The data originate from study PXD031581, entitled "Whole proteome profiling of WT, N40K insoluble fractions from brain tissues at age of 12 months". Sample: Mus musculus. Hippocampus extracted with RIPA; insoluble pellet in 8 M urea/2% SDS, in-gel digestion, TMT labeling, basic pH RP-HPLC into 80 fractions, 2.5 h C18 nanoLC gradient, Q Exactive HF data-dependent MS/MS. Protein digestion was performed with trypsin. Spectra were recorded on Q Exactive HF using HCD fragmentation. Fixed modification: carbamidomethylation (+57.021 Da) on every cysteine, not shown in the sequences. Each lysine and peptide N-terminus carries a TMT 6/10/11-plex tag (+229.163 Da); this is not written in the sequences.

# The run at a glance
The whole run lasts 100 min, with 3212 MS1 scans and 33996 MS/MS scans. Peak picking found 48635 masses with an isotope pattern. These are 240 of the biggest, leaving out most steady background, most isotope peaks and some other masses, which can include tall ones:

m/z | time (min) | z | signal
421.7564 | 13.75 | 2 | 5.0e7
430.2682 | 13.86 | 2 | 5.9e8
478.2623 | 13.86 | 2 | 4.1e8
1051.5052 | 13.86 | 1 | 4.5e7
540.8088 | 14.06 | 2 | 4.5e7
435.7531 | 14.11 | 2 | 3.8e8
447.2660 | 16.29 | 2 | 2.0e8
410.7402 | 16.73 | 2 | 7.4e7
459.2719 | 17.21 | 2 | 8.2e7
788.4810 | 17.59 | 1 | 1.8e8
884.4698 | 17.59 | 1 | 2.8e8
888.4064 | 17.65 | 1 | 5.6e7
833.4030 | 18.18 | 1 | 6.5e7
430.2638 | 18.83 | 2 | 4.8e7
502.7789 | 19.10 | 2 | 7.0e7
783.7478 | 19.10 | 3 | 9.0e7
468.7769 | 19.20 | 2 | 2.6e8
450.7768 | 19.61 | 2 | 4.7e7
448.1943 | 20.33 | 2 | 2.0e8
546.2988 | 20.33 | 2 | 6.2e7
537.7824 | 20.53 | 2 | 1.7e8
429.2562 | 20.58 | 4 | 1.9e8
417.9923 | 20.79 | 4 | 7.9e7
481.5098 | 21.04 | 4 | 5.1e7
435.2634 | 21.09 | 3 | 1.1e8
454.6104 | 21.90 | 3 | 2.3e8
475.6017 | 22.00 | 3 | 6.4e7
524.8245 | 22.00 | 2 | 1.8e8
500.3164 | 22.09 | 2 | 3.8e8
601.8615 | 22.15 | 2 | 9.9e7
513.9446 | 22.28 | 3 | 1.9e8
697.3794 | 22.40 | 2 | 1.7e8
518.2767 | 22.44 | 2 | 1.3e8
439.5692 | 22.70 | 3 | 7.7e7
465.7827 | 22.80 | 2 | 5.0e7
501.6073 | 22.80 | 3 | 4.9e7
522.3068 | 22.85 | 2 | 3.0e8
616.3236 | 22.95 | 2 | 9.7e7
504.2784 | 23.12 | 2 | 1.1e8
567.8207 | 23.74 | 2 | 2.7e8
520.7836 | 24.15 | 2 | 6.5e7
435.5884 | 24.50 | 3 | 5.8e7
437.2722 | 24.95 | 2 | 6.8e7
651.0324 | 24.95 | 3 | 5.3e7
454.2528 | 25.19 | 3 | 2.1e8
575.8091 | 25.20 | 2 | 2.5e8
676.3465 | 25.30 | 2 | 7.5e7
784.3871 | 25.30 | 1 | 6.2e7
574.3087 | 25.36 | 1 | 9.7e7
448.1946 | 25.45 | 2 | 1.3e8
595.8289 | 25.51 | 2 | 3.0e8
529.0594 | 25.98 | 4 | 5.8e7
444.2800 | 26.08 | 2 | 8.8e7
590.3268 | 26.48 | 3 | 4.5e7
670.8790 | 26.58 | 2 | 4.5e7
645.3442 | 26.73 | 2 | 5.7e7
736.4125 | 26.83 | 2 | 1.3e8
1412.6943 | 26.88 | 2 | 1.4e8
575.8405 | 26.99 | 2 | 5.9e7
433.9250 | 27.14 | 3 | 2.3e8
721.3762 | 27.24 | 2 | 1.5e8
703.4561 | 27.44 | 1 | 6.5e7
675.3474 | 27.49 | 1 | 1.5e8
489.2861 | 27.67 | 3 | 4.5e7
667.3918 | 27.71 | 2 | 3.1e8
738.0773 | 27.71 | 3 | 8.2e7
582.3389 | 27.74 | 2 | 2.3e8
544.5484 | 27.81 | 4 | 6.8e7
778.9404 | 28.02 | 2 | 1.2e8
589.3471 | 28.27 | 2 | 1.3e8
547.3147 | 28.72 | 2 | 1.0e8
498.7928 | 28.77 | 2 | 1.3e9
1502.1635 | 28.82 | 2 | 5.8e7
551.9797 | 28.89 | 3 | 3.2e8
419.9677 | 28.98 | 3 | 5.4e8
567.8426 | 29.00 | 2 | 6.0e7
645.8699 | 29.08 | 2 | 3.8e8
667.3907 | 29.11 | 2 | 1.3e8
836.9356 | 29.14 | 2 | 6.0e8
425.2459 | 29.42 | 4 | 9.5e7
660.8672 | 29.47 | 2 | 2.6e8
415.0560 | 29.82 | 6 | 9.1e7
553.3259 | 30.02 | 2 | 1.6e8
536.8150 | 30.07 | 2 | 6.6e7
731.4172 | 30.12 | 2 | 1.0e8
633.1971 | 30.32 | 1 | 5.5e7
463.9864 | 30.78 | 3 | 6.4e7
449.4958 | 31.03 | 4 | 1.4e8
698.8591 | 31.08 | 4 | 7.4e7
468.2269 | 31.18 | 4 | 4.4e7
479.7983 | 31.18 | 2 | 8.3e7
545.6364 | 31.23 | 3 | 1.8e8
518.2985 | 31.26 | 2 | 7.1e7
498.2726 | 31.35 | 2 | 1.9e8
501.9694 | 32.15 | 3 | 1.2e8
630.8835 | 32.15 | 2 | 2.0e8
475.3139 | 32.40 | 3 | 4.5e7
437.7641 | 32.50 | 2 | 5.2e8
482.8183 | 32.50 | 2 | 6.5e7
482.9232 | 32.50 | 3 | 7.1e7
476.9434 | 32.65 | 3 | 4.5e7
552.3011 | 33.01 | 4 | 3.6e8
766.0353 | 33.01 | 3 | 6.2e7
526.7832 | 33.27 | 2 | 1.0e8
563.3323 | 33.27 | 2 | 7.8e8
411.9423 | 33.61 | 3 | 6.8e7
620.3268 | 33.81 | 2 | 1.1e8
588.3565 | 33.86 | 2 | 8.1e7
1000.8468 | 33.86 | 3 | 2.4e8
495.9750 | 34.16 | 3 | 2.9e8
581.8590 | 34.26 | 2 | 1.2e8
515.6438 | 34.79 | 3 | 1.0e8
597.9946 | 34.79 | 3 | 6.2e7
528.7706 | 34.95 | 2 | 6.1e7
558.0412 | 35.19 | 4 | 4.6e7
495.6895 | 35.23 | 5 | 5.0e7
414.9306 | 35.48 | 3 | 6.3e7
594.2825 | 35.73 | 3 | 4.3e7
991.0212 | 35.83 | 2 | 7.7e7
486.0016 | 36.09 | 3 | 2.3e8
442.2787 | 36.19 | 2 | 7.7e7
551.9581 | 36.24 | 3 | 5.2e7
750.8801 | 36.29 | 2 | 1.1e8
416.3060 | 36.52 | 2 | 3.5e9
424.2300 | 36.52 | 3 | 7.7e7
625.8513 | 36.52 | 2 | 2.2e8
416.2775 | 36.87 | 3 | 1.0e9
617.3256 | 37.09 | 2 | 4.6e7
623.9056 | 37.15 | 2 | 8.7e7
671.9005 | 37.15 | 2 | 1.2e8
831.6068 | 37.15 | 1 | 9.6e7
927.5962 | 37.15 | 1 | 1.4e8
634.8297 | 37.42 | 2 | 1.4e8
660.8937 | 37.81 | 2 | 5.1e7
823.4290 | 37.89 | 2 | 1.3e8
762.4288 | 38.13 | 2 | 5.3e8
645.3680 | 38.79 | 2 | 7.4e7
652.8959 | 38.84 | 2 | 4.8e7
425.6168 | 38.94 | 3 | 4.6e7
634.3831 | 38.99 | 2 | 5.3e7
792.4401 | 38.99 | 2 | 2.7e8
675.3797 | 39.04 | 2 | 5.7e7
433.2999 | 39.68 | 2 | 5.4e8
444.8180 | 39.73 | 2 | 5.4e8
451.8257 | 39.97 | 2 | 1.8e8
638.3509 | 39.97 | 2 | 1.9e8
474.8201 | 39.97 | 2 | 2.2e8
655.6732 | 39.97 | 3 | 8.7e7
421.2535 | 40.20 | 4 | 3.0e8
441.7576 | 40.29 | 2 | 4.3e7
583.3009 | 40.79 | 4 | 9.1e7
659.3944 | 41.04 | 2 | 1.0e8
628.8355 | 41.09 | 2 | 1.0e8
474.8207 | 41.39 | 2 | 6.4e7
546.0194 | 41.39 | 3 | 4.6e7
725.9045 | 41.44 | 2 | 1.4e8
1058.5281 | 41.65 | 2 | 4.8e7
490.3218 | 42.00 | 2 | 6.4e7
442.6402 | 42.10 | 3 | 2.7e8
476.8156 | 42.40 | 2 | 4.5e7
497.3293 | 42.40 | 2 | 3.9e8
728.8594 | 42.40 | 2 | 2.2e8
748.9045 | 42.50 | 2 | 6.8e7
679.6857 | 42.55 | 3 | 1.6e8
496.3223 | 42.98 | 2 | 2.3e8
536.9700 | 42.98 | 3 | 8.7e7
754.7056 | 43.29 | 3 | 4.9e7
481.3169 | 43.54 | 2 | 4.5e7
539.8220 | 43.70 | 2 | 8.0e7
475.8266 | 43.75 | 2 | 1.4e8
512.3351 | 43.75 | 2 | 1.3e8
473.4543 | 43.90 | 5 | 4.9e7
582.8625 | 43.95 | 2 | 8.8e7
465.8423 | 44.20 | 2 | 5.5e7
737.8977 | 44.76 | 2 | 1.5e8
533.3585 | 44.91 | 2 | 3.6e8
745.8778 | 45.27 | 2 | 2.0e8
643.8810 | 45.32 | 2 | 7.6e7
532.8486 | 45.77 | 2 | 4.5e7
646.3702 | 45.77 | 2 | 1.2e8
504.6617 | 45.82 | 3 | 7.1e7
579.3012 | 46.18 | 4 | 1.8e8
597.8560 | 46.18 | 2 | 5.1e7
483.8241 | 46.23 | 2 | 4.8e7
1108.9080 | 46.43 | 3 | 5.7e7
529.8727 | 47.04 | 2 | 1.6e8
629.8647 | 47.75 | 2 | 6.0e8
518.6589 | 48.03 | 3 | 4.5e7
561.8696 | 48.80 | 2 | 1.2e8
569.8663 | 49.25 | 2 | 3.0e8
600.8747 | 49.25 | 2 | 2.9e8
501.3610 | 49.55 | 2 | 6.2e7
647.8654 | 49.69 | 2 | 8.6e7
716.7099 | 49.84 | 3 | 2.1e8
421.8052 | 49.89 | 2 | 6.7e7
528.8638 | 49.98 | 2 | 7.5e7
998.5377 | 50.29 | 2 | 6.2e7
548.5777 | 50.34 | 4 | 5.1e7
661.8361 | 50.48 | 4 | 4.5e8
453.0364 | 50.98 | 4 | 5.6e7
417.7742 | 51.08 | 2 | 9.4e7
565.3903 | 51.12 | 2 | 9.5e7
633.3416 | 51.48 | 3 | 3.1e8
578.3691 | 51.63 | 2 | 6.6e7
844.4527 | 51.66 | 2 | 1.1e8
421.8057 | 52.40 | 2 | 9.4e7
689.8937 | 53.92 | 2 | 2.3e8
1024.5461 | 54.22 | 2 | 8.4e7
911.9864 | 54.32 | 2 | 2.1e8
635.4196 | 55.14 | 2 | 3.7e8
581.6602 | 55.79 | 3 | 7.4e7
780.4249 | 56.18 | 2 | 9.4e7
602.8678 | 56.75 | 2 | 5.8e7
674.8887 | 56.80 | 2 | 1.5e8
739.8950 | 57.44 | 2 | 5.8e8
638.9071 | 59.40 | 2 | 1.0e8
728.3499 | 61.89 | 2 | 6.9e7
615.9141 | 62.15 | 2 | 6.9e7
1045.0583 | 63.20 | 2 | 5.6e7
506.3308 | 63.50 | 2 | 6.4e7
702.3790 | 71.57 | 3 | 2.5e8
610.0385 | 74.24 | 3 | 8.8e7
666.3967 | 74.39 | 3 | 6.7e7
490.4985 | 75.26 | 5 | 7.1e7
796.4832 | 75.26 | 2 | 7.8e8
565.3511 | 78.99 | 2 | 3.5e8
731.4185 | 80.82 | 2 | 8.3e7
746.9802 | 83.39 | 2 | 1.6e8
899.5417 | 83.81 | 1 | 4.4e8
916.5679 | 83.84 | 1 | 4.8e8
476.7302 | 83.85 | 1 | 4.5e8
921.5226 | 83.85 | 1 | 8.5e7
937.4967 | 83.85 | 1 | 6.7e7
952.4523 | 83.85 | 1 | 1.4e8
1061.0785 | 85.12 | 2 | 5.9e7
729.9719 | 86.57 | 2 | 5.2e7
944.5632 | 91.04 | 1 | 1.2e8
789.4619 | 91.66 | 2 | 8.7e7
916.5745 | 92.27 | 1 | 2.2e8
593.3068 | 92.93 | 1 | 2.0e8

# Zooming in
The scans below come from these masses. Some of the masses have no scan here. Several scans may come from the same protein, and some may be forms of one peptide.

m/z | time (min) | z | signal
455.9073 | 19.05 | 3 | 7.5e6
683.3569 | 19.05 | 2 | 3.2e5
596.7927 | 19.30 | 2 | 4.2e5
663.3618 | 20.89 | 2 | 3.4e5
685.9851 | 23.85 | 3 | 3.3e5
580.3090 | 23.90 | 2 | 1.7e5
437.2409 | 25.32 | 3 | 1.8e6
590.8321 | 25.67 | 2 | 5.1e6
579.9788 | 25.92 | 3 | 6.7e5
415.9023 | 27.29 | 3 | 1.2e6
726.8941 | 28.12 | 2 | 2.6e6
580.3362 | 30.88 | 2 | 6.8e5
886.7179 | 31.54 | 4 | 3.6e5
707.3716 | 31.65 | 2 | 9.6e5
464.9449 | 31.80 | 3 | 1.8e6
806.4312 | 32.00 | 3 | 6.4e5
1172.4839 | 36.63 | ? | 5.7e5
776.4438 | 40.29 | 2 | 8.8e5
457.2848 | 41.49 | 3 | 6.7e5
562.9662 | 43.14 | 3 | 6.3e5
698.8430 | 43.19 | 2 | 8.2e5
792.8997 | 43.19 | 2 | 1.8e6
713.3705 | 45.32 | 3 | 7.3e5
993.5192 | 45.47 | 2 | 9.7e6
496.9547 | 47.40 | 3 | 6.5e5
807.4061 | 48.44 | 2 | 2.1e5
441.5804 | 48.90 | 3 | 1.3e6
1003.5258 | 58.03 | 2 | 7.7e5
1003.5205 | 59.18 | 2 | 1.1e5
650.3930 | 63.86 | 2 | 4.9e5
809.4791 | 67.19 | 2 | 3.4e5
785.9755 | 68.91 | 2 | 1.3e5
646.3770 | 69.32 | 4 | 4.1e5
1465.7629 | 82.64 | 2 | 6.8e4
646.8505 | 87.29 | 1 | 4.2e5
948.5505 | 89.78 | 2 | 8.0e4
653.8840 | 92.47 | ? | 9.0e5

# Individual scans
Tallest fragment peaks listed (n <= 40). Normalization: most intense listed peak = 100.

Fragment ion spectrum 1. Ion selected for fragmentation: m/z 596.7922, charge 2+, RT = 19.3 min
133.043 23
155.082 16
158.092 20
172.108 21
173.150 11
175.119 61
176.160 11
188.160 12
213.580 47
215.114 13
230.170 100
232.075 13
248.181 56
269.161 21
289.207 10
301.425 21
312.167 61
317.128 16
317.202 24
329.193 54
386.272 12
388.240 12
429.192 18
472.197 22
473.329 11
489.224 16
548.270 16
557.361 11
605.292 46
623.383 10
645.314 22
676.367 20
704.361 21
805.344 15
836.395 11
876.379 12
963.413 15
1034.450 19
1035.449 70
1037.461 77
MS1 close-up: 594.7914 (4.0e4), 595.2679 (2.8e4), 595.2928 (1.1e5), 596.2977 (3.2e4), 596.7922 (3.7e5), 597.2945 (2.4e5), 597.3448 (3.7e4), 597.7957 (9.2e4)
Top candidate: SACGVCPGR (almost certain, 99%)
Annotation:
133.043 Imm-C(cam)
158.092 y_1-NH3
175.119 y_1
215.114 y_2-NH3
230.170 cleaved tag
289.207 a_1
312.167 y_3-NH3
317.128 int CGV
317.202 b_1
329.193 y_3
388.240 b_2
472.197 y_4-NH3
489.224 y_4
548.270 b_3
605.292 b_4
645.314 y_6
676.367 a_5
704.361 b_5
805.344 y_7
876.379 y_8

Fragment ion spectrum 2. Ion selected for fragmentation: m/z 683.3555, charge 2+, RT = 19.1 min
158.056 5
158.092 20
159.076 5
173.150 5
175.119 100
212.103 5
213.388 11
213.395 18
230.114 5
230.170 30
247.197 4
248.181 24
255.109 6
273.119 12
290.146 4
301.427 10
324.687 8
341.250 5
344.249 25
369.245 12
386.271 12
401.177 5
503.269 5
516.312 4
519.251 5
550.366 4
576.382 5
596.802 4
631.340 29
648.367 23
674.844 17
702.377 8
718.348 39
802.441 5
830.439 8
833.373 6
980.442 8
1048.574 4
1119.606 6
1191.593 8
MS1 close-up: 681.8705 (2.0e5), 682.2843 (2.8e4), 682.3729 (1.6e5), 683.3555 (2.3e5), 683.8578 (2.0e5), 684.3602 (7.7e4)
Top candidate: RFDAQTGADR (almost certain, 99%)
Annotation:
158.092 y_1-NH3
159.076 int TG
175.119 y_1
212.103 int QT-H2O
230.114 int QT
230.170 cleaved tag
273.119 y_2-NH3
290.146 y_2
386.271 b_1
401.177 y_4-NH3
503.269 b_7++
516.312 b_2-NH3
519.251 y_5
631.340 b_3-NH3
648.367 b_3
674.844 precursor-NH3++
702.377 b_4-NH3
718.348 y_7
830.439 b_5-NH3
833.373 y_8
980.442 y_9
1191.593 b_9

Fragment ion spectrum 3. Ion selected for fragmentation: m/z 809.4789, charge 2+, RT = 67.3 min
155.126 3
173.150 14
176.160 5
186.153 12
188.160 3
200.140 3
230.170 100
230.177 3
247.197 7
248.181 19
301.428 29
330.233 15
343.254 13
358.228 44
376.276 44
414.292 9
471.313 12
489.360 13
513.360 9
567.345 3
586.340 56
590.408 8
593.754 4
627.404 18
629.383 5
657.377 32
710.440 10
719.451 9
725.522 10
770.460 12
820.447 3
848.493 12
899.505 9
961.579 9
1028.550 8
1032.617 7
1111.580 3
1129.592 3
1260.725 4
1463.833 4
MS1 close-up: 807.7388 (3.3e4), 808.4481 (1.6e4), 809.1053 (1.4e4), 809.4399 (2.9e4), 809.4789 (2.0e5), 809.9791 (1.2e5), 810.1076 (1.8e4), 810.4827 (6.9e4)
Top candidate: QLDAIEETIK (almost certain, 99%)
Annotation:
230.170 cleaved tag
330.233 a_1
358.228 b_1
376.276 y_1
471.313 b_2
489.360 y_2
586.340 b_3
590.408 y_3
629.383 a_4
657.377 b_4
719.451 y_4
770.460 b_5
848.493 y_5
899.505 b_6
961.579 y_6
1028.550 b_7
1032.617 y_7
1111.580 b_8-H2O
1129.592 b_8
1260.725 y_9

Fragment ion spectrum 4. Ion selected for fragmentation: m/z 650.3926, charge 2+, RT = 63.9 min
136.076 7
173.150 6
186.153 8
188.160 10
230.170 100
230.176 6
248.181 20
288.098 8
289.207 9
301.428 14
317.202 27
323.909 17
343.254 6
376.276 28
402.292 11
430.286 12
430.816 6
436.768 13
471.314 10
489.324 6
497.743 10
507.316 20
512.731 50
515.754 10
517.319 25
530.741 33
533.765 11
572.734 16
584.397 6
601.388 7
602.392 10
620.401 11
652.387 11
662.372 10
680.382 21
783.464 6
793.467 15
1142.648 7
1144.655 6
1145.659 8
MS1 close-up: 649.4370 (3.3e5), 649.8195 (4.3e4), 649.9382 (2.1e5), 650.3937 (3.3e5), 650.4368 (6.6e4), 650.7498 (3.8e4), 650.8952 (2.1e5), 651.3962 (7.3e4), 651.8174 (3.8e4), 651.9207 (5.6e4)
Top candidate: SLSYLMK (almost certain, 99%)
Annotation:
136.076 Imm-Y
230.170 cleaved tag
289.207 a_1
317.202 b_1
376.276 y_1
402.292 a_2
430.286 b_2
489.324 a_3
507.316 y_2
517.319 b_3
602.392 y_3-H2O
620.401 y_3
652.387 a_4
662.372 b_4-H2O
680.382 b_4
783.464 y_4
793.467 b_5

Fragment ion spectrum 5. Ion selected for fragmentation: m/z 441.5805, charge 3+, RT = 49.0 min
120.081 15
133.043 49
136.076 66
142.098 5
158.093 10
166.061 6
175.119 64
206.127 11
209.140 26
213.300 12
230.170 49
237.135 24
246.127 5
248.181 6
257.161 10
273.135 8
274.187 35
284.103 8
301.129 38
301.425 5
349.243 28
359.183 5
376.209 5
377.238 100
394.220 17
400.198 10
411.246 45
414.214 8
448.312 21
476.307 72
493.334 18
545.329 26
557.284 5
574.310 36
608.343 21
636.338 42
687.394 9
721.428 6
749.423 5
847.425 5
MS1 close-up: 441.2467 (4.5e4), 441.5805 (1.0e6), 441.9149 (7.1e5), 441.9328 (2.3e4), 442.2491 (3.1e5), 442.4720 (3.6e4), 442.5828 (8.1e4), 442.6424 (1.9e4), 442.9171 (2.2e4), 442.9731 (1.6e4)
Top candidate: FVCLYHVR (almost certain, 99%)
Annotation:
120.081 Imm-F
133.043 Imm-C(cam)
136.076 Imm-Y
158.093 y_1-NH3
175.119 y_1
206.127 y_3++
209.140 int HV-CO
230.170 cleaved tag
237.135 int HV
257.161 y_2-NH3
273.135 int YH-CO
274.187 y_2
301.129 int YH
349.243 a_1
377.238 b_1
394.220 y_3-NH3
400.198 int YHV
411.246 y_3
414.214 int LYH
448.312 a_2
476.307 b_2
557.284 y_4-NH3
574.310 y_4
608.343 a_3
636.338 b_3
687.394 y_5
721.428 a_4
749.423 b_4
847.425 y_6

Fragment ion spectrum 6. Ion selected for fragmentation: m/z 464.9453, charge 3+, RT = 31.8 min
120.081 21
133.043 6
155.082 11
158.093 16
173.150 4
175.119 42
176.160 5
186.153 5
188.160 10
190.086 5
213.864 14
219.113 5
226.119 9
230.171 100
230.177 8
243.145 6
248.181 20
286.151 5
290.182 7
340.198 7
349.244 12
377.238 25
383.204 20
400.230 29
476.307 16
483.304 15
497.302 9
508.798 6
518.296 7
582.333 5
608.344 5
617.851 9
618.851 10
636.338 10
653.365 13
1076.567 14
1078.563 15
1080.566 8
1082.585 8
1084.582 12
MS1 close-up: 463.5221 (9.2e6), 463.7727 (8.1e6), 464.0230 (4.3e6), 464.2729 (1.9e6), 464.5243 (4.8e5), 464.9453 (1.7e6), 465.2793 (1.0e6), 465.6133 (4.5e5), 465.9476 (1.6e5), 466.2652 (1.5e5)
Top candidate: FVCKPGAR (almost certain, 99%)
Annotation:
120.081 Imm-F
133.043 Imm-C(cam)
158.093 y_1-NH3
175.119 y_1
226.119 int PGA
230.171 cleaved tag
286.151 y_3-NH3
349.244 a_1
377.238 b_1
383.204 y_4-NH3
400.230 y_4
476.307 b_2
497.302 b_4++
508.798 y_7++
608.344 a_3
636.338 b_3

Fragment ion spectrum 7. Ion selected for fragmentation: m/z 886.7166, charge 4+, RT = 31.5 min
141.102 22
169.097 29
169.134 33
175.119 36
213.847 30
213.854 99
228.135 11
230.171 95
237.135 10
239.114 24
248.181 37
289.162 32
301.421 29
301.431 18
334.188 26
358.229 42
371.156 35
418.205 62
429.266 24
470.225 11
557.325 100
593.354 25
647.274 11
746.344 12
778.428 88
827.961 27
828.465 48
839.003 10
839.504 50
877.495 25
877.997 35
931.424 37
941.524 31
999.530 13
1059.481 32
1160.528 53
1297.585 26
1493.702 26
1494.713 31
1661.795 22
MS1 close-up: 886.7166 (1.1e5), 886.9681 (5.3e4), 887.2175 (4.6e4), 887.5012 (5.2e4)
Top candidate: QAQPSSKPASDVVQPAPVHTQGQVNDENR via the M+1 peak (almost certain, 99%)
Annotation:
141.102 int PA-CO
169.097 int PA
175.119 y_1
228.135 int VQ
230.171 cleaved tag
237.135 int VH
239.114 int HT
289.162 y_2
334.188 int PVH
358.229 b_1
371.156 int PASD
418.205 y_3
429.266 b_2
470.225 int PASDV
557.325 b_3
593.354 b_7++
647.274 y_5
746.344 y_6
778.428 b_11++
827.961 b_12++
828.465 b_12++ isotope
877.495 b_13++
877.997 b_13++ isotope
931.424 y_8
941.524 b_14++
1059.481 y_9
1160.528 y_10
1297.585 y_11
1493.702 y_13
1494.713 y_13 isotope
1661.795 y_15

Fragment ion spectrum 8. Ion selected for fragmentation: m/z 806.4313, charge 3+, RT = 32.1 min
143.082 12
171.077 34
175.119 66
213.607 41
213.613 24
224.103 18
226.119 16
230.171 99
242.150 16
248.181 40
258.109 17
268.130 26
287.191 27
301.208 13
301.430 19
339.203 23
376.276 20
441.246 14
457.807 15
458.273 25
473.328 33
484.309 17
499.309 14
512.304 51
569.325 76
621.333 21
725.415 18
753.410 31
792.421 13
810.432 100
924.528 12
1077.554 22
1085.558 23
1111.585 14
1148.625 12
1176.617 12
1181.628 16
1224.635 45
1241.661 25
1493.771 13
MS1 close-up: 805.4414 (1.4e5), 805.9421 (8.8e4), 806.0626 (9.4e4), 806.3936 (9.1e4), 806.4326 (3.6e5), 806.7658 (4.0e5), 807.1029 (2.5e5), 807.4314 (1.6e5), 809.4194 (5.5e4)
Top candidate: GPQGPSGPP(ox)GVP(ox)GSP(ox)GLSRP(ox)GLR (about even, 40%)
Annotation:
143.082 int P(ox)G-CO
171.077 int P(ox)G
175.119 y_1
226.119 int PQ
230.171 cleaved tag
258.109 int P(ox)GS
268.130 int GPP(ox)
287.191 b_1
441.246 y_4-NH3
458.273 y_4
484.309 a_3
512.304 b_3
569.325 b_4
621.333 y_12++
725.415 a_6
753.410 b_6
792.421 b_7-H2O
810.432 b_7
1077.554 b_10
1111.585 y_11-NH3
1148.625 a_11
1176.617 b_11
1224.635 y_12-NH3
1241.661 y_12
1493.771 y_15-NH3

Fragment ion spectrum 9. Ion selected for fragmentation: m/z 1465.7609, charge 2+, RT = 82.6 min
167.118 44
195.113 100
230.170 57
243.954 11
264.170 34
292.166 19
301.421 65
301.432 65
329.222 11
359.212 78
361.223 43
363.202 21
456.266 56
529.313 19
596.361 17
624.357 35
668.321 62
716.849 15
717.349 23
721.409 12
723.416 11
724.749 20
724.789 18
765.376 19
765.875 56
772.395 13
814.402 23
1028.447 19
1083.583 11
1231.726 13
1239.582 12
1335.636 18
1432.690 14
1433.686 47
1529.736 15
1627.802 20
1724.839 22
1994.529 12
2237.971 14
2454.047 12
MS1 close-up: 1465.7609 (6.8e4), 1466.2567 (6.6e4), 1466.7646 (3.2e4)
Top candidate: EPPAPPPPPPPPPPPPLPTYASCSSR via the M+1 peak (highly likely, 90%)
Annotation:
230.170 cleaved tag
292.166 int PPP
359.212 b_1
363.202 int PPAP
456.266 b_2
596.361 a_4
624.357 b_4
716.849 y_13++
717.349 y_13++ isotope
721.409 b_5
765.376 y_14++
765.875 y_14++ isotope
1028.447 y_9
1335.636 y_12
1432.690 y_13
1433.686 y_13 isotope
1529.736 y_14

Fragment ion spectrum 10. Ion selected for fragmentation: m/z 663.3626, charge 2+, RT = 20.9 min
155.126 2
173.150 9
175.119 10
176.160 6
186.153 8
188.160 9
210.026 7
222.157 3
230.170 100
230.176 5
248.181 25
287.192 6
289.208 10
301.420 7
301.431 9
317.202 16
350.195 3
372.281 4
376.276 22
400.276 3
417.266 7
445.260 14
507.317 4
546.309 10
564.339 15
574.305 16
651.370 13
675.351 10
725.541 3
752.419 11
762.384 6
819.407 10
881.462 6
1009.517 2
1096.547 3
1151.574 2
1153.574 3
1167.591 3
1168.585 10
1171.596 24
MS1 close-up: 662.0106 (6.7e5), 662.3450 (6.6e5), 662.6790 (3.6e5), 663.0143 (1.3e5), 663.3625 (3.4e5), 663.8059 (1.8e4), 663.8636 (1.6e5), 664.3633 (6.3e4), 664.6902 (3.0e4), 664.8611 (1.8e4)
Top candidate: SQETSGMK (almost certain, 99%)
Annotation:
230.170 cleaved tag
289.208 a_1
317.202 b_1
376.276 y_1
417.266 a_2
445.260 b_2
507.317 y_2
546.309 a_3
564.339 y_3
574.305 b_3
651.370 y_4
675.351 b_4
752.419 y_5
762.384 b_5
819.407 b_6
881.462 y_6
1009.517 y_7

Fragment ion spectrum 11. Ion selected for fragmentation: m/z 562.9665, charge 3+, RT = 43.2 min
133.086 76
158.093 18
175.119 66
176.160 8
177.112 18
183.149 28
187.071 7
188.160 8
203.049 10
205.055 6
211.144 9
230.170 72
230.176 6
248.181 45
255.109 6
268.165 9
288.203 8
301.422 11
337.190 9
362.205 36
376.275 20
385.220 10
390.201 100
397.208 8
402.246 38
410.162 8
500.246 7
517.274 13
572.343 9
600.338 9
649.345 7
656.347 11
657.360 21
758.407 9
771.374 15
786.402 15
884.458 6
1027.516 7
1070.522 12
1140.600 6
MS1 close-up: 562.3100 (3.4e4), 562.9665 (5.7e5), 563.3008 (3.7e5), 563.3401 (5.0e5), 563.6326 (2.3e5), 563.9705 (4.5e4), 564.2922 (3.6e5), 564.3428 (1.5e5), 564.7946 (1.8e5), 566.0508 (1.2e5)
Top candidate: CPLGELDRDNLR (almost certain, 99%)
Annotation:
158.093 y_1-NH3
175.119 y_1
183.149 int PL-CO
187.071 int GE
211.144 int PL
230.170 cleaved tag
268.165 int PLG
288.203 y_2
337.190 y_5++
362.205 a_1
385.220 y_3-NH3
390.201 b_1
397.208 int PLGE
402.246 y_3
500.246 y_4-NH3
517.274 y_4
572.343 a_3
600.338 b_3
649.345 y_11++
656.347 y_5-NH3
657.360 b_4
758.407 a_5
771.374 y_6-NH3
786.402 b_5
884.458 y_7-NH3
1070.522 y_9-NH3

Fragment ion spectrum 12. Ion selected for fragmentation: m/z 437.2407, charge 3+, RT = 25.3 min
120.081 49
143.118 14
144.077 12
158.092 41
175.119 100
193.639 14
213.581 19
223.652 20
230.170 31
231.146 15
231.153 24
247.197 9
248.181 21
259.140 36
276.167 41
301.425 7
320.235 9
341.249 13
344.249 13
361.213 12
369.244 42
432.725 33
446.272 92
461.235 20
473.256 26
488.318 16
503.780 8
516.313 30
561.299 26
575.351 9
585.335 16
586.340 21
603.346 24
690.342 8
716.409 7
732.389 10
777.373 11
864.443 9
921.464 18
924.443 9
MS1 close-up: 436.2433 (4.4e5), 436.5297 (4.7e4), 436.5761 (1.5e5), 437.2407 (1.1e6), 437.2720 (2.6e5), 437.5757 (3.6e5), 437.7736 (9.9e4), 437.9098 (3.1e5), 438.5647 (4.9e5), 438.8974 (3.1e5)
Top candidate: RFSEDGITR (almost certain, 99%)
Annotation:
120.081 Imm-F
158.092 y_1-NH3
175.119 y_1
193.639 b_1++
230.170 cleaved tag
259.140 y_2-NH3
276.167 y_2
432.725 b_5++
446.272 y_4
461.235 b_6++
516.313 b_2-NH3
561.299 y_5
603.346 b_3-NH3
690.342 y_6
732.389 b_4-NH3
777.373 y_7
864.443 b_5
921.464 b_6
924.443 y_8

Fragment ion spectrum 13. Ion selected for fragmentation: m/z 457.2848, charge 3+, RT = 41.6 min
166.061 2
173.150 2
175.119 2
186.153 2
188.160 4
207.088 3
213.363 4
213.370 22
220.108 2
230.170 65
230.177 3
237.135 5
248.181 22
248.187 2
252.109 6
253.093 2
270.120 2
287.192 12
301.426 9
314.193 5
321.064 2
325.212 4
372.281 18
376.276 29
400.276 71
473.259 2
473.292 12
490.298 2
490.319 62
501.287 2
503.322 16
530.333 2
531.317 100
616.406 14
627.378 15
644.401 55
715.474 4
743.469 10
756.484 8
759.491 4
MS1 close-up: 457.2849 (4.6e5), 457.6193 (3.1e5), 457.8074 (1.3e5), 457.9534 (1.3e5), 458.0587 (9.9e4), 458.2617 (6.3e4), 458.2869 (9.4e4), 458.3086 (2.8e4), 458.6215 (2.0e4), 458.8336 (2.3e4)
Top candidate: GLMLVHNK (almost certain, 99%)
Annotation:
230.170 cleaved tag
237.135 int VH
252.109 int HN
287.192 b_1
314.193 y_3++
372.281 a_2
376.276 y_1
400.276 b_2
473.292 y_2-NH3
490.319 y_2
503.322 a_3
531.317 b_3
616.406 a_4
627.378 y_3
644.401 b_4
715.474 a_5
743.469 b_5

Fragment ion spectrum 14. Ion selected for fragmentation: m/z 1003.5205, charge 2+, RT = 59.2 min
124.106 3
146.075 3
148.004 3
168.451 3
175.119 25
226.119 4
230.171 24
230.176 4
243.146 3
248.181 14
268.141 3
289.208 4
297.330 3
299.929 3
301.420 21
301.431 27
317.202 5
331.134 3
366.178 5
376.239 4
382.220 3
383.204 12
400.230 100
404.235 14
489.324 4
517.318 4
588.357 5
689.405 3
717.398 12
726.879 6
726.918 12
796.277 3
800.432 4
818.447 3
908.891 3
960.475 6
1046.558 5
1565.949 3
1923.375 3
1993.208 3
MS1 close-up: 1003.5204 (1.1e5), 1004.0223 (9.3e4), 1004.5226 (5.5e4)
Top candidate: SSLAETLDSTGSLDPQR (almost certain, 99%)
Annotation:
175.119 y_1
226.119 int PQ
230.171 cleaved tag
289.208 a_1
317.202 b_1
376.239 a_2
382.220 y_3-H2O
383.204 y_3-NH3
400.230 y_3
404.235 b_2
489.324 a_3
517.318 b_3
588.357 b_4
689.405 a_5
717.398 b_5
800.432 b_6-H2O
818.447 b_6
960.475 y_9
1046.558 b_8

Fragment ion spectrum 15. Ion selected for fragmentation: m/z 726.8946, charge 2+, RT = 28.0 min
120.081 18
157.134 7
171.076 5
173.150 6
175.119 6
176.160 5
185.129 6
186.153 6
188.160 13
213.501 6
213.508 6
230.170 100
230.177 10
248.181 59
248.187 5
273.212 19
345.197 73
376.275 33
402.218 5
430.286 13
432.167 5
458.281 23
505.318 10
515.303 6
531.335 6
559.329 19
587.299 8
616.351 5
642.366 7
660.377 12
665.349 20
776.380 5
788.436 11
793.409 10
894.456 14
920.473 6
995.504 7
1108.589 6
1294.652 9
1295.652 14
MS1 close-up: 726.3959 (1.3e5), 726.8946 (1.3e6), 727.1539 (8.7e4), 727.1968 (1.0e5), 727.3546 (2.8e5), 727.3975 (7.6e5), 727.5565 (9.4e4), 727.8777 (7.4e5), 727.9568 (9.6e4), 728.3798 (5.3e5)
Top candidate: DLTTQCEK (almost certain, 99%)
Annotation:
230.170 cleaved tag
345.197 b_1
376.275 y_1
430.286 a_2
458.281 b_2
505.318 y_2
531.335 a_3
559.329 b_3
642.366 b_4-H2O
660.377 b_4
665.349 y_3
776.380 y_4-NH3
788.436 b_5
793.409 y_4
894.456 y_5
995.504 y_6
1108.589 y_7

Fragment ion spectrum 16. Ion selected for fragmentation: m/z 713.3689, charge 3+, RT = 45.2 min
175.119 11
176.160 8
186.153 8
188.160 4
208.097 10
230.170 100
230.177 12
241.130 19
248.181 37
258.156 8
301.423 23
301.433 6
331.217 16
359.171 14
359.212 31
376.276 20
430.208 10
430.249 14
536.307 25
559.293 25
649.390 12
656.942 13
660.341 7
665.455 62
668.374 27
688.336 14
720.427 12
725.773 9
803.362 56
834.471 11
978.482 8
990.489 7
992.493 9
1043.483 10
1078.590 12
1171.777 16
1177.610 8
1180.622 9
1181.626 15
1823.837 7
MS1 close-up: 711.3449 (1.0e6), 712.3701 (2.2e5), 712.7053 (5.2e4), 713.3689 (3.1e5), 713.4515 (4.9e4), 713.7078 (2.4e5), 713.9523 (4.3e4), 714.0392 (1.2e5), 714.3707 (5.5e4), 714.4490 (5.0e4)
Top candidate: EAEEDTRPFNALCK (almost certain, 99%)
Annotation:
230.170 cleaved tag
331.217 a_1
359.171 int PFN
359.212 b_1
376.276 y_1
430.208 int PFNA
430.249 b_2
536.307 y_2
559.293 b_3
649.390 y_3
660.341 a_4
668.374 y_9++
688.336 b_4
720.427 y_4
803.362 b_5
834.471 y_5
1043.483 b_7-NH3
1078.590 y_7

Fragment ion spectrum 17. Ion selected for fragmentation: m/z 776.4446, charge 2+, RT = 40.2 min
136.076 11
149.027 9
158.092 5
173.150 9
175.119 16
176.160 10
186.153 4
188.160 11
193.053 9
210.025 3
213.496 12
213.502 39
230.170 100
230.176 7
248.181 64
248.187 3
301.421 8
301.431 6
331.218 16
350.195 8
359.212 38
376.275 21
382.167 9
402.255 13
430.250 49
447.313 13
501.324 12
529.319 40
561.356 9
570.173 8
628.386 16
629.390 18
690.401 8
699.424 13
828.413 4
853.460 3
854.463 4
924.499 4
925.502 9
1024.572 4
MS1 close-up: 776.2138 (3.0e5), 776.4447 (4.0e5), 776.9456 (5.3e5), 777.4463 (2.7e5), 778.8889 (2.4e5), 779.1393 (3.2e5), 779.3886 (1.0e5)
Top candidate: EAVVAYENAK (almost certain, 99%)
Annotation:
136.076 Imm-Y
230.170 cleaved tag
331.218 a_1
359.212 b_1
376.275 y_1
402.255 a_2
430.250 b_2
447.313 y_2
501.324 a_3
529.319 b_3
561.356 y_3
628.386 b_4
690.401 y_4
699.424 b_5
853.460 y_5
854.463 y_5 isotope
924.499 y_6

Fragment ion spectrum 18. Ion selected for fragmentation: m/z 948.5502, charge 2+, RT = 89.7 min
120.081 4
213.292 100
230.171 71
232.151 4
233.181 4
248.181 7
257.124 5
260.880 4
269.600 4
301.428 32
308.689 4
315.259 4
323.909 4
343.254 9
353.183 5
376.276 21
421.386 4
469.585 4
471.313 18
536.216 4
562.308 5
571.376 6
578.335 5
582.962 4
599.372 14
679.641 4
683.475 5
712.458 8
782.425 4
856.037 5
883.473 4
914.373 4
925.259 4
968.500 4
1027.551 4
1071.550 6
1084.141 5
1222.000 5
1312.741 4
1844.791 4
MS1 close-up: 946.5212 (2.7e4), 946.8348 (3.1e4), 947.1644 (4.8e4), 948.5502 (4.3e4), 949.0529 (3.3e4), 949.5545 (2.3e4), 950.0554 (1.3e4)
Top candidate: IQQILTSTGFSDK (almost certain, 99%)
Annotation:
120.081 Imm-F
230.171 cleaved tag
315.259 a_1
343.254 b_1
376.276 y_1
471.313 b_2
571.376 a_3
578.335 y_3
599.372 b_3
712.458 b_4
782.425 y_5
883.473 y_6
1071.550 y_8

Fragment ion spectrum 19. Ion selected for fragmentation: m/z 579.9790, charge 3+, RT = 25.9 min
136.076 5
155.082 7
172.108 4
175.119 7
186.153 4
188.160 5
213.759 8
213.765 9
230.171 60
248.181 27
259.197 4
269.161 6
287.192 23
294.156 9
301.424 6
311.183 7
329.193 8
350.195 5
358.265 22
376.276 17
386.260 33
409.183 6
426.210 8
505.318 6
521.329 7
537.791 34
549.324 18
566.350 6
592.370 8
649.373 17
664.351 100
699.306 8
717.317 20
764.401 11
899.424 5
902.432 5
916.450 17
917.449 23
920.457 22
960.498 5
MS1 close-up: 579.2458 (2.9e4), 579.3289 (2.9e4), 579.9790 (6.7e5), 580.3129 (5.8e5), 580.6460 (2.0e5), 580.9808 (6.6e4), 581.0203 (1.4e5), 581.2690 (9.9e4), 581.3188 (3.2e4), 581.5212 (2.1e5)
Top candidate: GVYDPGRDGSEK (almost certain, 99%)
Annotation:
136.076 Imm-Y
155.082 int PG
230.171 cleaved tag
259.197 a_1
287.192 b_1
311.183 int PGR
358.265 a_2
376.276 y_1
386.260 b_2
426.210 int DPGR
505.318 y_2
521.329 a_3
537.791 y_8++
549.324 b_3
649.373 y_4
664.351 b_4
764.401 y_5
960.498 y_7-NH3

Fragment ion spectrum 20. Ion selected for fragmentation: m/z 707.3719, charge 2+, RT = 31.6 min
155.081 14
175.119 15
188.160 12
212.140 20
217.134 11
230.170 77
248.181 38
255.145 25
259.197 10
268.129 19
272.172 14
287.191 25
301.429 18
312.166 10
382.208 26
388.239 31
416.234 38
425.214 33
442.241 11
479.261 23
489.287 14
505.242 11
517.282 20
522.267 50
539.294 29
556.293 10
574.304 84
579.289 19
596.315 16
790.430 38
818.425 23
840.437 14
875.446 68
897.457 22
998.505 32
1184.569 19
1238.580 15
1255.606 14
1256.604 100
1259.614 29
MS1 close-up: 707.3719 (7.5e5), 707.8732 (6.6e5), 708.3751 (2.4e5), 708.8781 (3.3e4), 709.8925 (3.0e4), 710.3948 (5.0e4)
Top candidate: GETGPFGPP(ox)GPR (more likely than not, 75%)
Annotation:
155.081 int GP
175.119 y_1
230.170 cleaved tag
255.145 y_2-NH3
259.197 a_1
268.129 int GPP(ox)
272.172 y_2
287.191 b_1
312.166 y_3-NH3
388.239 a_2
416.234 b_2
425.214 y_4-NH3
442.241 y_4
489.287 a_3
517.282 b_3
522.267 y_5-NH3
539.294 y_5
556.293 b_4-H2O
574.304 b_4
579.289 y_6-NH3
596.315 y_6
790.430 a_6
818.425 b_6
840.437 y_8
875.446 b_7
897.457 y_9
998.505 y_10

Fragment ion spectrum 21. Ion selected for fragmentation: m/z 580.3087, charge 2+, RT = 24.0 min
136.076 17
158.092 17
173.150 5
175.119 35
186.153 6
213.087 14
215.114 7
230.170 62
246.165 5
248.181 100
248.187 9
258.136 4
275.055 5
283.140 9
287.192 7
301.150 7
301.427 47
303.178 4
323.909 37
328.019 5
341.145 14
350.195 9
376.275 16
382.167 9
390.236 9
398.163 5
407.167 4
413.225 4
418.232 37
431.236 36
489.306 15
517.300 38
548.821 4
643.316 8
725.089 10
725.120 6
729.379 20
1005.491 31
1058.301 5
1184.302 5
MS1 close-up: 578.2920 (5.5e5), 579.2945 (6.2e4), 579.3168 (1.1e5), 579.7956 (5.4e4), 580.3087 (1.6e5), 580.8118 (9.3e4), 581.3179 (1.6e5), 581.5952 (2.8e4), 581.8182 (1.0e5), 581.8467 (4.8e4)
Top candidate: GMVPDQAGR (almost certain, 99%)
Annotation:
158.092 y_1-NH3
175.119 y_1
215.114 y_2-NH3
230.170 cleaved tag
287.192 b_1
303.178 y_3
341.145 int PDQ
390.236 a_2
413.225 y_4-H2O
418.232 b_2
431.236 y_4
489.306 a_3
517.300 b_3
643.316 y_6
729.379 b_5

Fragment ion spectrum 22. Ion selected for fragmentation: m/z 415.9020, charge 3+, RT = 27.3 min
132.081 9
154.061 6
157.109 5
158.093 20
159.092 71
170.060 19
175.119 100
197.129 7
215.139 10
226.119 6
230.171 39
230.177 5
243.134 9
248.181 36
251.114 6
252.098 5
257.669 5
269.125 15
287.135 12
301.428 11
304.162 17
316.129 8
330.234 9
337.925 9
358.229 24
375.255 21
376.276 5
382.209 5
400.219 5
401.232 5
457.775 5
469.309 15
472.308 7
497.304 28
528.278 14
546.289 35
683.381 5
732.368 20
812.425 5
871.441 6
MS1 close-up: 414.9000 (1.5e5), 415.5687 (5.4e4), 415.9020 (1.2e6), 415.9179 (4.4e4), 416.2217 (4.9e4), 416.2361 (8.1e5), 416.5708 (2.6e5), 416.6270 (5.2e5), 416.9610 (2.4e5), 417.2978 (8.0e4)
Top candidate: QRWELER (highly likely, 95%)
Annotation:
157.109 y_1-H2O
158.093 y_1-NH3
159.092 Imm-W
175.119 y_1
215.139 int EL-CO
230.171 cleaved tag
243.134 int EL
257.669 b_2++
287.135 y_2-NH3
304.162 y_2
316.129 int WE
330.234 a_1
358.229 b_1
400.219 y_3-NH3
497.304 b_2-NH3
528.278 y_4-H2O
546.289 y_4
683.381 b_3-NH3
732.368 y_5
812.425 b_4-NH3
871.441 y_6-NH3

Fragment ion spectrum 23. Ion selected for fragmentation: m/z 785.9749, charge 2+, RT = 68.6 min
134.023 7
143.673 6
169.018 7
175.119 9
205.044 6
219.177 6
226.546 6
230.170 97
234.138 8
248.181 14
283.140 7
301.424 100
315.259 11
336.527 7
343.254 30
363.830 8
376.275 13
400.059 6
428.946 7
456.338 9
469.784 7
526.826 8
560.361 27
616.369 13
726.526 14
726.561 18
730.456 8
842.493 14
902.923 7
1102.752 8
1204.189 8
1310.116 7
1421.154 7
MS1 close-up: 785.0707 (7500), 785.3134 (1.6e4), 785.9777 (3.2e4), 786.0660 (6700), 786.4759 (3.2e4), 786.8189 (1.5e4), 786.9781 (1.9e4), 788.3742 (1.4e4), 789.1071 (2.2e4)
Top candidate: LICLPGQPSK (almost certain, 99%)
Annotation:
230.170 cleaved tag
283.140 int PGQ
315.259 a_1
343.254 b_1
376.275 y_1
456.338 b_2
469.784 y_7-NH3++
560.361 y_3
616.369 b_3
842.493 y_6

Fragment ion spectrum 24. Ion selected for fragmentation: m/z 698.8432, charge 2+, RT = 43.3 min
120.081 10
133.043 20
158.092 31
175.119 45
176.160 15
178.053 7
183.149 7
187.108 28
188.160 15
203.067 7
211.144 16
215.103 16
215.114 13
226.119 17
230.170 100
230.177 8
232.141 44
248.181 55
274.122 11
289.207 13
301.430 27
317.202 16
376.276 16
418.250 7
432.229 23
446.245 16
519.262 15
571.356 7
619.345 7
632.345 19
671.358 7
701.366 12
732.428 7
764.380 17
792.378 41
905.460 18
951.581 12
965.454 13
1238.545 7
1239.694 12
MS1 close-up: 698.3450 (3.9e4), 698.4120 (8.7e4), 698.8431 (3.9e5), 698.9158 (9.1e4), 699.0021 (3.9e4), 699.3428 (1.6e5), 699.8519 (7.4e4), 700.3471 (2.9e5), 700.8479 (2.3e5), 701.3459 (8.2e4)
Top candidate: SDSLCLMEGR (almost certain, 99%)
Annotation:
133.043 Imm-C(cam)
158.092 y_1-NH3
175.119 y_1
215.114 y_2-NH3
230.170 cleaved tag
232.141 y_2
289.207 a_1
317.202 b_1
432.229 b_2
519.262 b_3
632.345 b_4
764.380 a_5
792.378 b_5
905.460 b_6
965.454 y_8

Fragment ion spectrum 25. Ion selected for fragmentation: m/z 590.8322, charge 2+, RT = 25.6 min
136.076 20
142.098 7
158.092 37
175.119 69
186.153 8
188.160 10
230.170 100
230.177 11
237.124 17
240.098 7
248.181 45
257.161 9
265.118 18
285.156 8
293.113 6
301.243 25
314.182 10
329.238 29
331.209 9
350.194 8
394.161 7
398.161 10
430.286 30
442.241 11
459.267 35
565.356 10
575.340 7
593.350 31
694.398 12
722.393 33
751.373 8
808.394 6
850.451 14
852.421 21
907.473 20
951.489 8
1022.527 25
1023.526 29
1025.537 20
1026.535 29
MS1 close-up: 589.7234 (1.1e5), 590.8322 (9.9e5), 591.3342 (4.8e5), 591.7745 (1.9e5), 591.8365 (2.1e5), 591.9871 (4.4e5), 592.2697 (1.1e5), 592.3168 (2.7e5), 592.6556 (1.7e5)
Top candidate: VTYEQGVR (almost certain, 99%)
Annotation:
136.076 Imm-Y
158.092 y_1-NH3
175.119 y_1
230.170 cleaved tag
237.124 int TY-CO
257.161 y_2-NH3
265.118 int TY
285.156 int QGV
293.113 int YE
301.243 a_1
314.182 y_3-NH3
329.238 b_1
331.209 y_3
394.161 int TYE
430.286 b_2
442.241 y_4-NH3
459.267 y_4
565.356 a_3
575.340 b_3-H2O
593.350 b_3
694.398 a_4
722.393 b_4
751.373 y_6
850.451 b_5
852.421 y_7
907.473 b_6

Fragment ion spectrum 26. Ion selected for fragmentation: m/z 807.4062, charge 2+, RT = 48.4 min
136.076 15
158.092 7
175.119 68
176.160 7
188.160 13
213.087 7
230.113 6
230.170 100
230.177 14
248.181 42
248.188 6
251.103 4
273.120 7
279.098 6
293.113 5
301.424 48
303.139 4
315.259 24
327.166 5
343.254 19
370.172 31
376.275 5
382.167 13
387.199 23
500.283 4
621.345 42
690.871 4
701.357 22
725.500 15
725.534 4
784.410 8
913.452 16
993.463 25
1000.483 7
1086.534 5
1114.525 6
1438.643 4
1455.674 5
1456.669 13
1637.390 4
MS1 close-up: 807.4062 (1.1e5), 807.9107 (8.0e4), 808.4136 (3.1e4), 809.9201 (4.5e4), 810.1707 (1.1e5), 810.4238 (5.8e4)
Top candidate: LYDYESNIPDR (almost certain, 99%)
Annotation:
136.076 Imm-Y
158.092 y_1-NH3
175.119 y_1
213.087 int PD
230.170 cleaved tag
251.103 int YD-CO
273.120 y_2-NH3
279.098 int YD
293.113 int YE
315.259 a_1
343.254 b_1
370.172 y_3-NH3
387.199 y_3
500.283 y_4
621.345 b_3
701.357 y_6
784.410 b_4
913.452 b_5
993.463 y_8
1000.483 b_6
1086.534 a_7
1114.525 b_7

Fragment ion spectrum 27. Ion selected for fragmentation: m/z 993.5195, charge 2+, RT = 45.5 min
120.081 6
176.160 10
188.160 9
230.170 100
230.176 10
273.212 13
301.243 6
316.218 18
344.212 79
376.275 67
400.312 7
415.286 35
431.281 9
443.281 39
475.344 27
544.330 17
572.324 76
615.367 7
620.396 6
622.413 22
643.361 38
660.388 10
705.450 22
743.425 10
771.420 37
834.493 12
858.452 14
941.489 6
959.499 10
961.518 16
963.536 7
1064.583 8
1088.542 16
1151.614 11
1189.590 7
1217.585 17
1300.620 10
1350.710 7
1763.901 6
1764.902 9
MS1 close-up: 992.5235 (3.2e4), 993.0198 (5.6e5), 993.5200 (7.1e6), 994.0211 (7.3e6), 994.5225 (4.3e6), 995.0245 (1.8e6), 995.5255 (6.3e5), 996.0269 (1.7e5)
Top candidate: NVEAQSTEEM(ox)FVK (almost certain, 99%)
Annotation:
120.081 Imm-F
230.170 cleaved tag
316.218 a_1
344.212 b_1
376.275 y_1
415.286 a_2
443.281 b_2
475.344 y_2
544.330 a_3
572.324 b_3
615.367 a_4
622.413 y_3
643.361 b_4
705.450 y_4-CH4SO
743.425 a_5
771.420 b_5
834.493 y_5-CH4SO
858.452 b_6
941.489 b_7-H2O
959.499 b_7
961.518 precursor-CH4SO++
963.536 y_6-CH4SO
1064.583 y_7-CH4SO
1088.542 b_8
1151.614 y_8-CH4SO
1189.590 a_9
1217.585 b_9
1300.620 b_10-CH4SO
1350.710 y_10-CH4SO

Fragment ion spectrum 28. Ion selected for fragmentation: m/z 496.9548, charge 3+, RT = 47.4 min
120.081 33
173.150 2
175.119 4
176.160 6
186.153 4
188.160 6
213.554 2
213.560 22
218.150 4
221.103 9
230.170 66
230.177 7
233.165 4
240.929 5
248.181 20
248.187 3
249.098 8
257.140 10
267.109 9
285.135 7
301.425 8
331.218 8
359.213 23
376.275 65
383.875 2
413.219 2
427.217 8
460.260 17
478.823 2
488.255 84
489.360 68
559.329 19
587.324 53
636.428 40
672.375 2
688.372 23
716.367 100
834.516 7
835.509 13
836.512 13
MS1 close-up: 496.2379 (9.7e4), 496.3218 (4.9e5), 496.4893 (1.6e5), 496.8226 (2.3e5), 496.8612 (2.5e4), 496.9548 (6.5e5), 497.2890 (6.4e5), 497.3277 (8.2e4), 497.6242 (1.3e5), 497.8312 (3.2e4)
Top candidate: EEVEHFLK (almost certain, 99%)
Annotation:
120.081 Imm-F
230.170 cleaved tag
249.098 int EH-H2O
257.140 int HF-CO
267.109 int EH
285.135 int HF
331.218 a_1
359.213 b_1
376.275 y_1
427.217 b_5++
460.260 a_2
488.255 b_2
489.360 y_2
559.329 a_3
587.324 b_3
636.428 y_3
688.372 a_4
716.367 b_4

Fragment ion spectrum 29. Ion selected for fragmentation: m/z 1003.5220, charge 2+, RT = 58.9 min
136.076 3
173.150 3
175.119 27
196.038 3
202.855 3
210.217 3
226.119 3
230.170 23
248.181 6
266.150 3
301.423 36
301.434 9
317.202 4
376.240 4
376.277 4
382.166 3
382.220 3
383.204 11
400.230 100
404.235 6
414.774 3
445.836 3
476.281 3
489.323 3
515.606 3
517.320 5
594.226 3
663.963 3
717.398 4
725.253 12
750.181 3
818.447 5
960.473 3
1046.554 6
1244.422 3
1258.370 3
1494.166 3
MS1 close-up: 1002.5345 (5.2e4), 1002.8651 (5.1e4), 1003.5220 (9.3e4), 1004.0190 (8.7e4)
The same precursor as scan 14 and at about the same time. The peaks in common include that scan's b_2, b_3, b_5, b_6, b_8, y_1, y_3 and y_9.
Top candidate: SSLAETLDSTGSLDPQR (almost certain, 99%)
Annotation:
175.119 y_1
226.119 int PQ
230.170 cleaved tag
317.202 b_1
376.240 a_2
382.220 y_3-H2O
383.204 y_3-NH3
400.230 y_3
404.235 b_2
489.323 a_3
517.320 b_3
717.398 b_5
818.447 b_6
960.473 y_9
1046.554 b_8

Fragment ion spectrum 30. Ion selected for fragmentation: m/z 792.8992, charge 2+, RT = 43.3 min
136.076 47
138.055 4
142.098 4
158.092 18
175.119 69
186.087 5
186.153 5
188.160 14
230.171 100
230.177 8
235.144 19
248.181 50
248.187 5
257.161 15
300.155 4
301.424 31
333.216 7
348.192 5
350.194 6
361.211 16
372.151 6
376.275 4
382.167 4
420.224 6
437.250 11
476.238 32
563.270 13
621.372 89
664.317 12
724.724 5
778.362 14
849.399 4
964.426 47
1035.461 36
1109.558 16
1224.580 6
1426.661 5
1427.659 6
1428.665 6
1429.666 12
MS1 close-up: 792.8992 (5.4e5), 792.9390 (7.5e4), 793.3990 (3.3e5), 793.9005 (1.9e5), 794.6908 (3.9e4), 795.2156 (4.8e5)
Top candidate: MDSTNADALYVR (almost certain, 99%)
Annotation:
136.076 Imm-Y
158.092 y_1-NH3
175.119 y_1
186.087 int NA
230.171 cleaved tag
257.161 y_2-NH3
300.155 int DAL
333.216 a_1
348.192 int ALY
361.211 b_1
372.151 int NADA
420.224 y_3-NH3
437.250 y_3
476.238 b_2
563.270 b_3
621.372 y_5
664.317 b_4
778.362 b_5
849.399 b_6
964.426 b_7
1035.461 b_8
1109.558 y_10
1224.580 y_11

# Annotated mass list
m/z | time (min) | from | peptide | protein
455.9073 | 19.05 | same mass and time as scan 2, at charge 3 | RFDAQTGADR | Psmc4
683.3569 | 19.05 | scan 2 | RFDAQTGADR | Psmc4
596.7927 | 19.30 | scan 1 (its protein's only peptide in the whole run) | SACGVCPGR | Rpl34 (rests on one peptide)
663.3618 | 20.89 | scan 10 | SQETSGMK | Utrn
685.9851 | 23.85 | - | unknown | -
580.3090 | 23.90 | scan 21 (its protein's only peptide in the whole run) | GMVPDQAGR | Lgals7 (rests on one peptide)
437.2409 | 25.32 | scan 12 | RFSEDGITR | Kndc1
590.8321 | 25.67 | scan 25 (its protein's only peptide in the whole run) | VTYEQGVR | Nova2 (rests on one peptide)
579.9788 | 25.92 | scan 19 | GVYDPGRDGSEK | Rnf11
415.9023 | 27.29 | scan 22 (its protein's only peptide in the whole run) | QRWELER | Tchp (rests on one peptide)
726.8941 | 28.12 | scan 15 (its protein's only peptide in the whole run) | DLTTQCEK | Yjefn3 (rests on one peptide)
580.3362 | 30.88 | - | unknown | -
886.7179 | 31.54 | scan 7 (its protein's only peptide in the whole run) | QAQPSSKPASDVVQPAPVHTQGQVNDENR via the M+1 peak | Lsm14b (rests on one peptide)
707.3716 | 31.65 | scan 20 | GETGPFGPP(ox)GPR (uncertain) | Col4a1, if the peptide is right
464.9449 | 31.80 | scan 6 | FVCKPGAR | Exoc4
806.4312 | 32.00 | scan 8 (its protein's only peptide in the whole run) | GPQGPSGPP(ox)GVP(ox)GSP(ox)GLSRP(ox)GLR (only a guess) | Col4a3, if the peptide is right (rests on one peptide)
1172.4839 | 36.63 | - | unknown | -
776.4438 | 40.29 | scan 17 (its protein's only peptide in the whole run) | EAVVAYENAK | Wdr19 (rests on one peptide)
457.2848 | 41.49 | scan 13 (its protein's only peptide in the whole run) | GLMLVHNK | Gnpda1 (rests on one peptide)
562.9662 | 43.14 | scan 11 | CPLGELDRDNLR | Kndc1
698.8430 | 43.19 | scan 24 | SDSLCLMEGR | Kndc1
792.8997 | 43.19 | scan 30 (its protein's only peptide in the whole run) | MDSTNADALYVR | Dnajc7 (rests on one peptide)
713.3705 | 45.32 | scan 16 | EAEEDTRPFNALCK | Kndc1
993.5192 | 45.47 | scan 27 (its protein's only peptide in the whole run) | NVEAQSTEEM(ox)FVK | Cd47 (rests on one peptide)
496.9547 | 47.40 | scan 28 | EEVEHFLK | Arel1
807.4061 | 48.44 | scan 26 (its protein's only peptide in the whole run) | LYDYESNIPDR | Nkapd1 (rests on one peptide)
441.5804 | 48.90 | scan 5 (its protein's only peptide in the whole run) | FVCLYHVR | Pwp2 (rests on one peptide)
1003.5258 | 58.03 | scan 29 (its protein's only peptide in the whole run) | SSLAETLDSTGSLDPQR | Slc23a2 (rests on one peptide)
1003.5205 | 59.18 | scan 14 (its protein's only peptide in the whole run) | SSLAETLDSTGSLDPQR | Slc23a2 (rests on one peptide)
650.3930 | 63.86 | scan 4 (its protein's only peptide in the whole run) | SLSYLMK | Mpp3 (rests on one peptide)
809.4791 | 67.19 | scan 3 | QLDAIEETIK | Utrn
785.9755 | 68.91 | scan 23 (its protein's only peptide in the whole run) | LICLPGQPSK | Bbs9 (rests on one peptide)
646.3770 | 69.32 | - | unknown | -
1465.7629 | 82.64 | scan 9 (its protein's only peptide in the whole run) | EPPAPPPPPPPPPPPPLPTYASCSSR via the M+1 peak | Wipf3 (rests on one peptide)
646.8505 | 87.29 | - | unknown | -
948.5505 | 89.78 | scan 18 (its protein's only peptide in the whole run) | IQQILTSTGFSDK | Dimt1 (rests on one peptide)
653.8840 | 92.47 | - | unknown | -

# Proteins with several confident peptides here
- Scans 3 and 10: 2 peptides of Utrophin (Utrn, E9Q6R7). These scans cover residues 721-728 and 806-815 of its 3430 residues.
- Scans 11, 12, 16 and 24: 4 peptides of Kinase non-catalytic C-lobe domain-containing protein 1 (Kndc1, Q0KK55). These scans cover residues 296-307, 1382-1404 and 1618-1627 of its 1742 residues.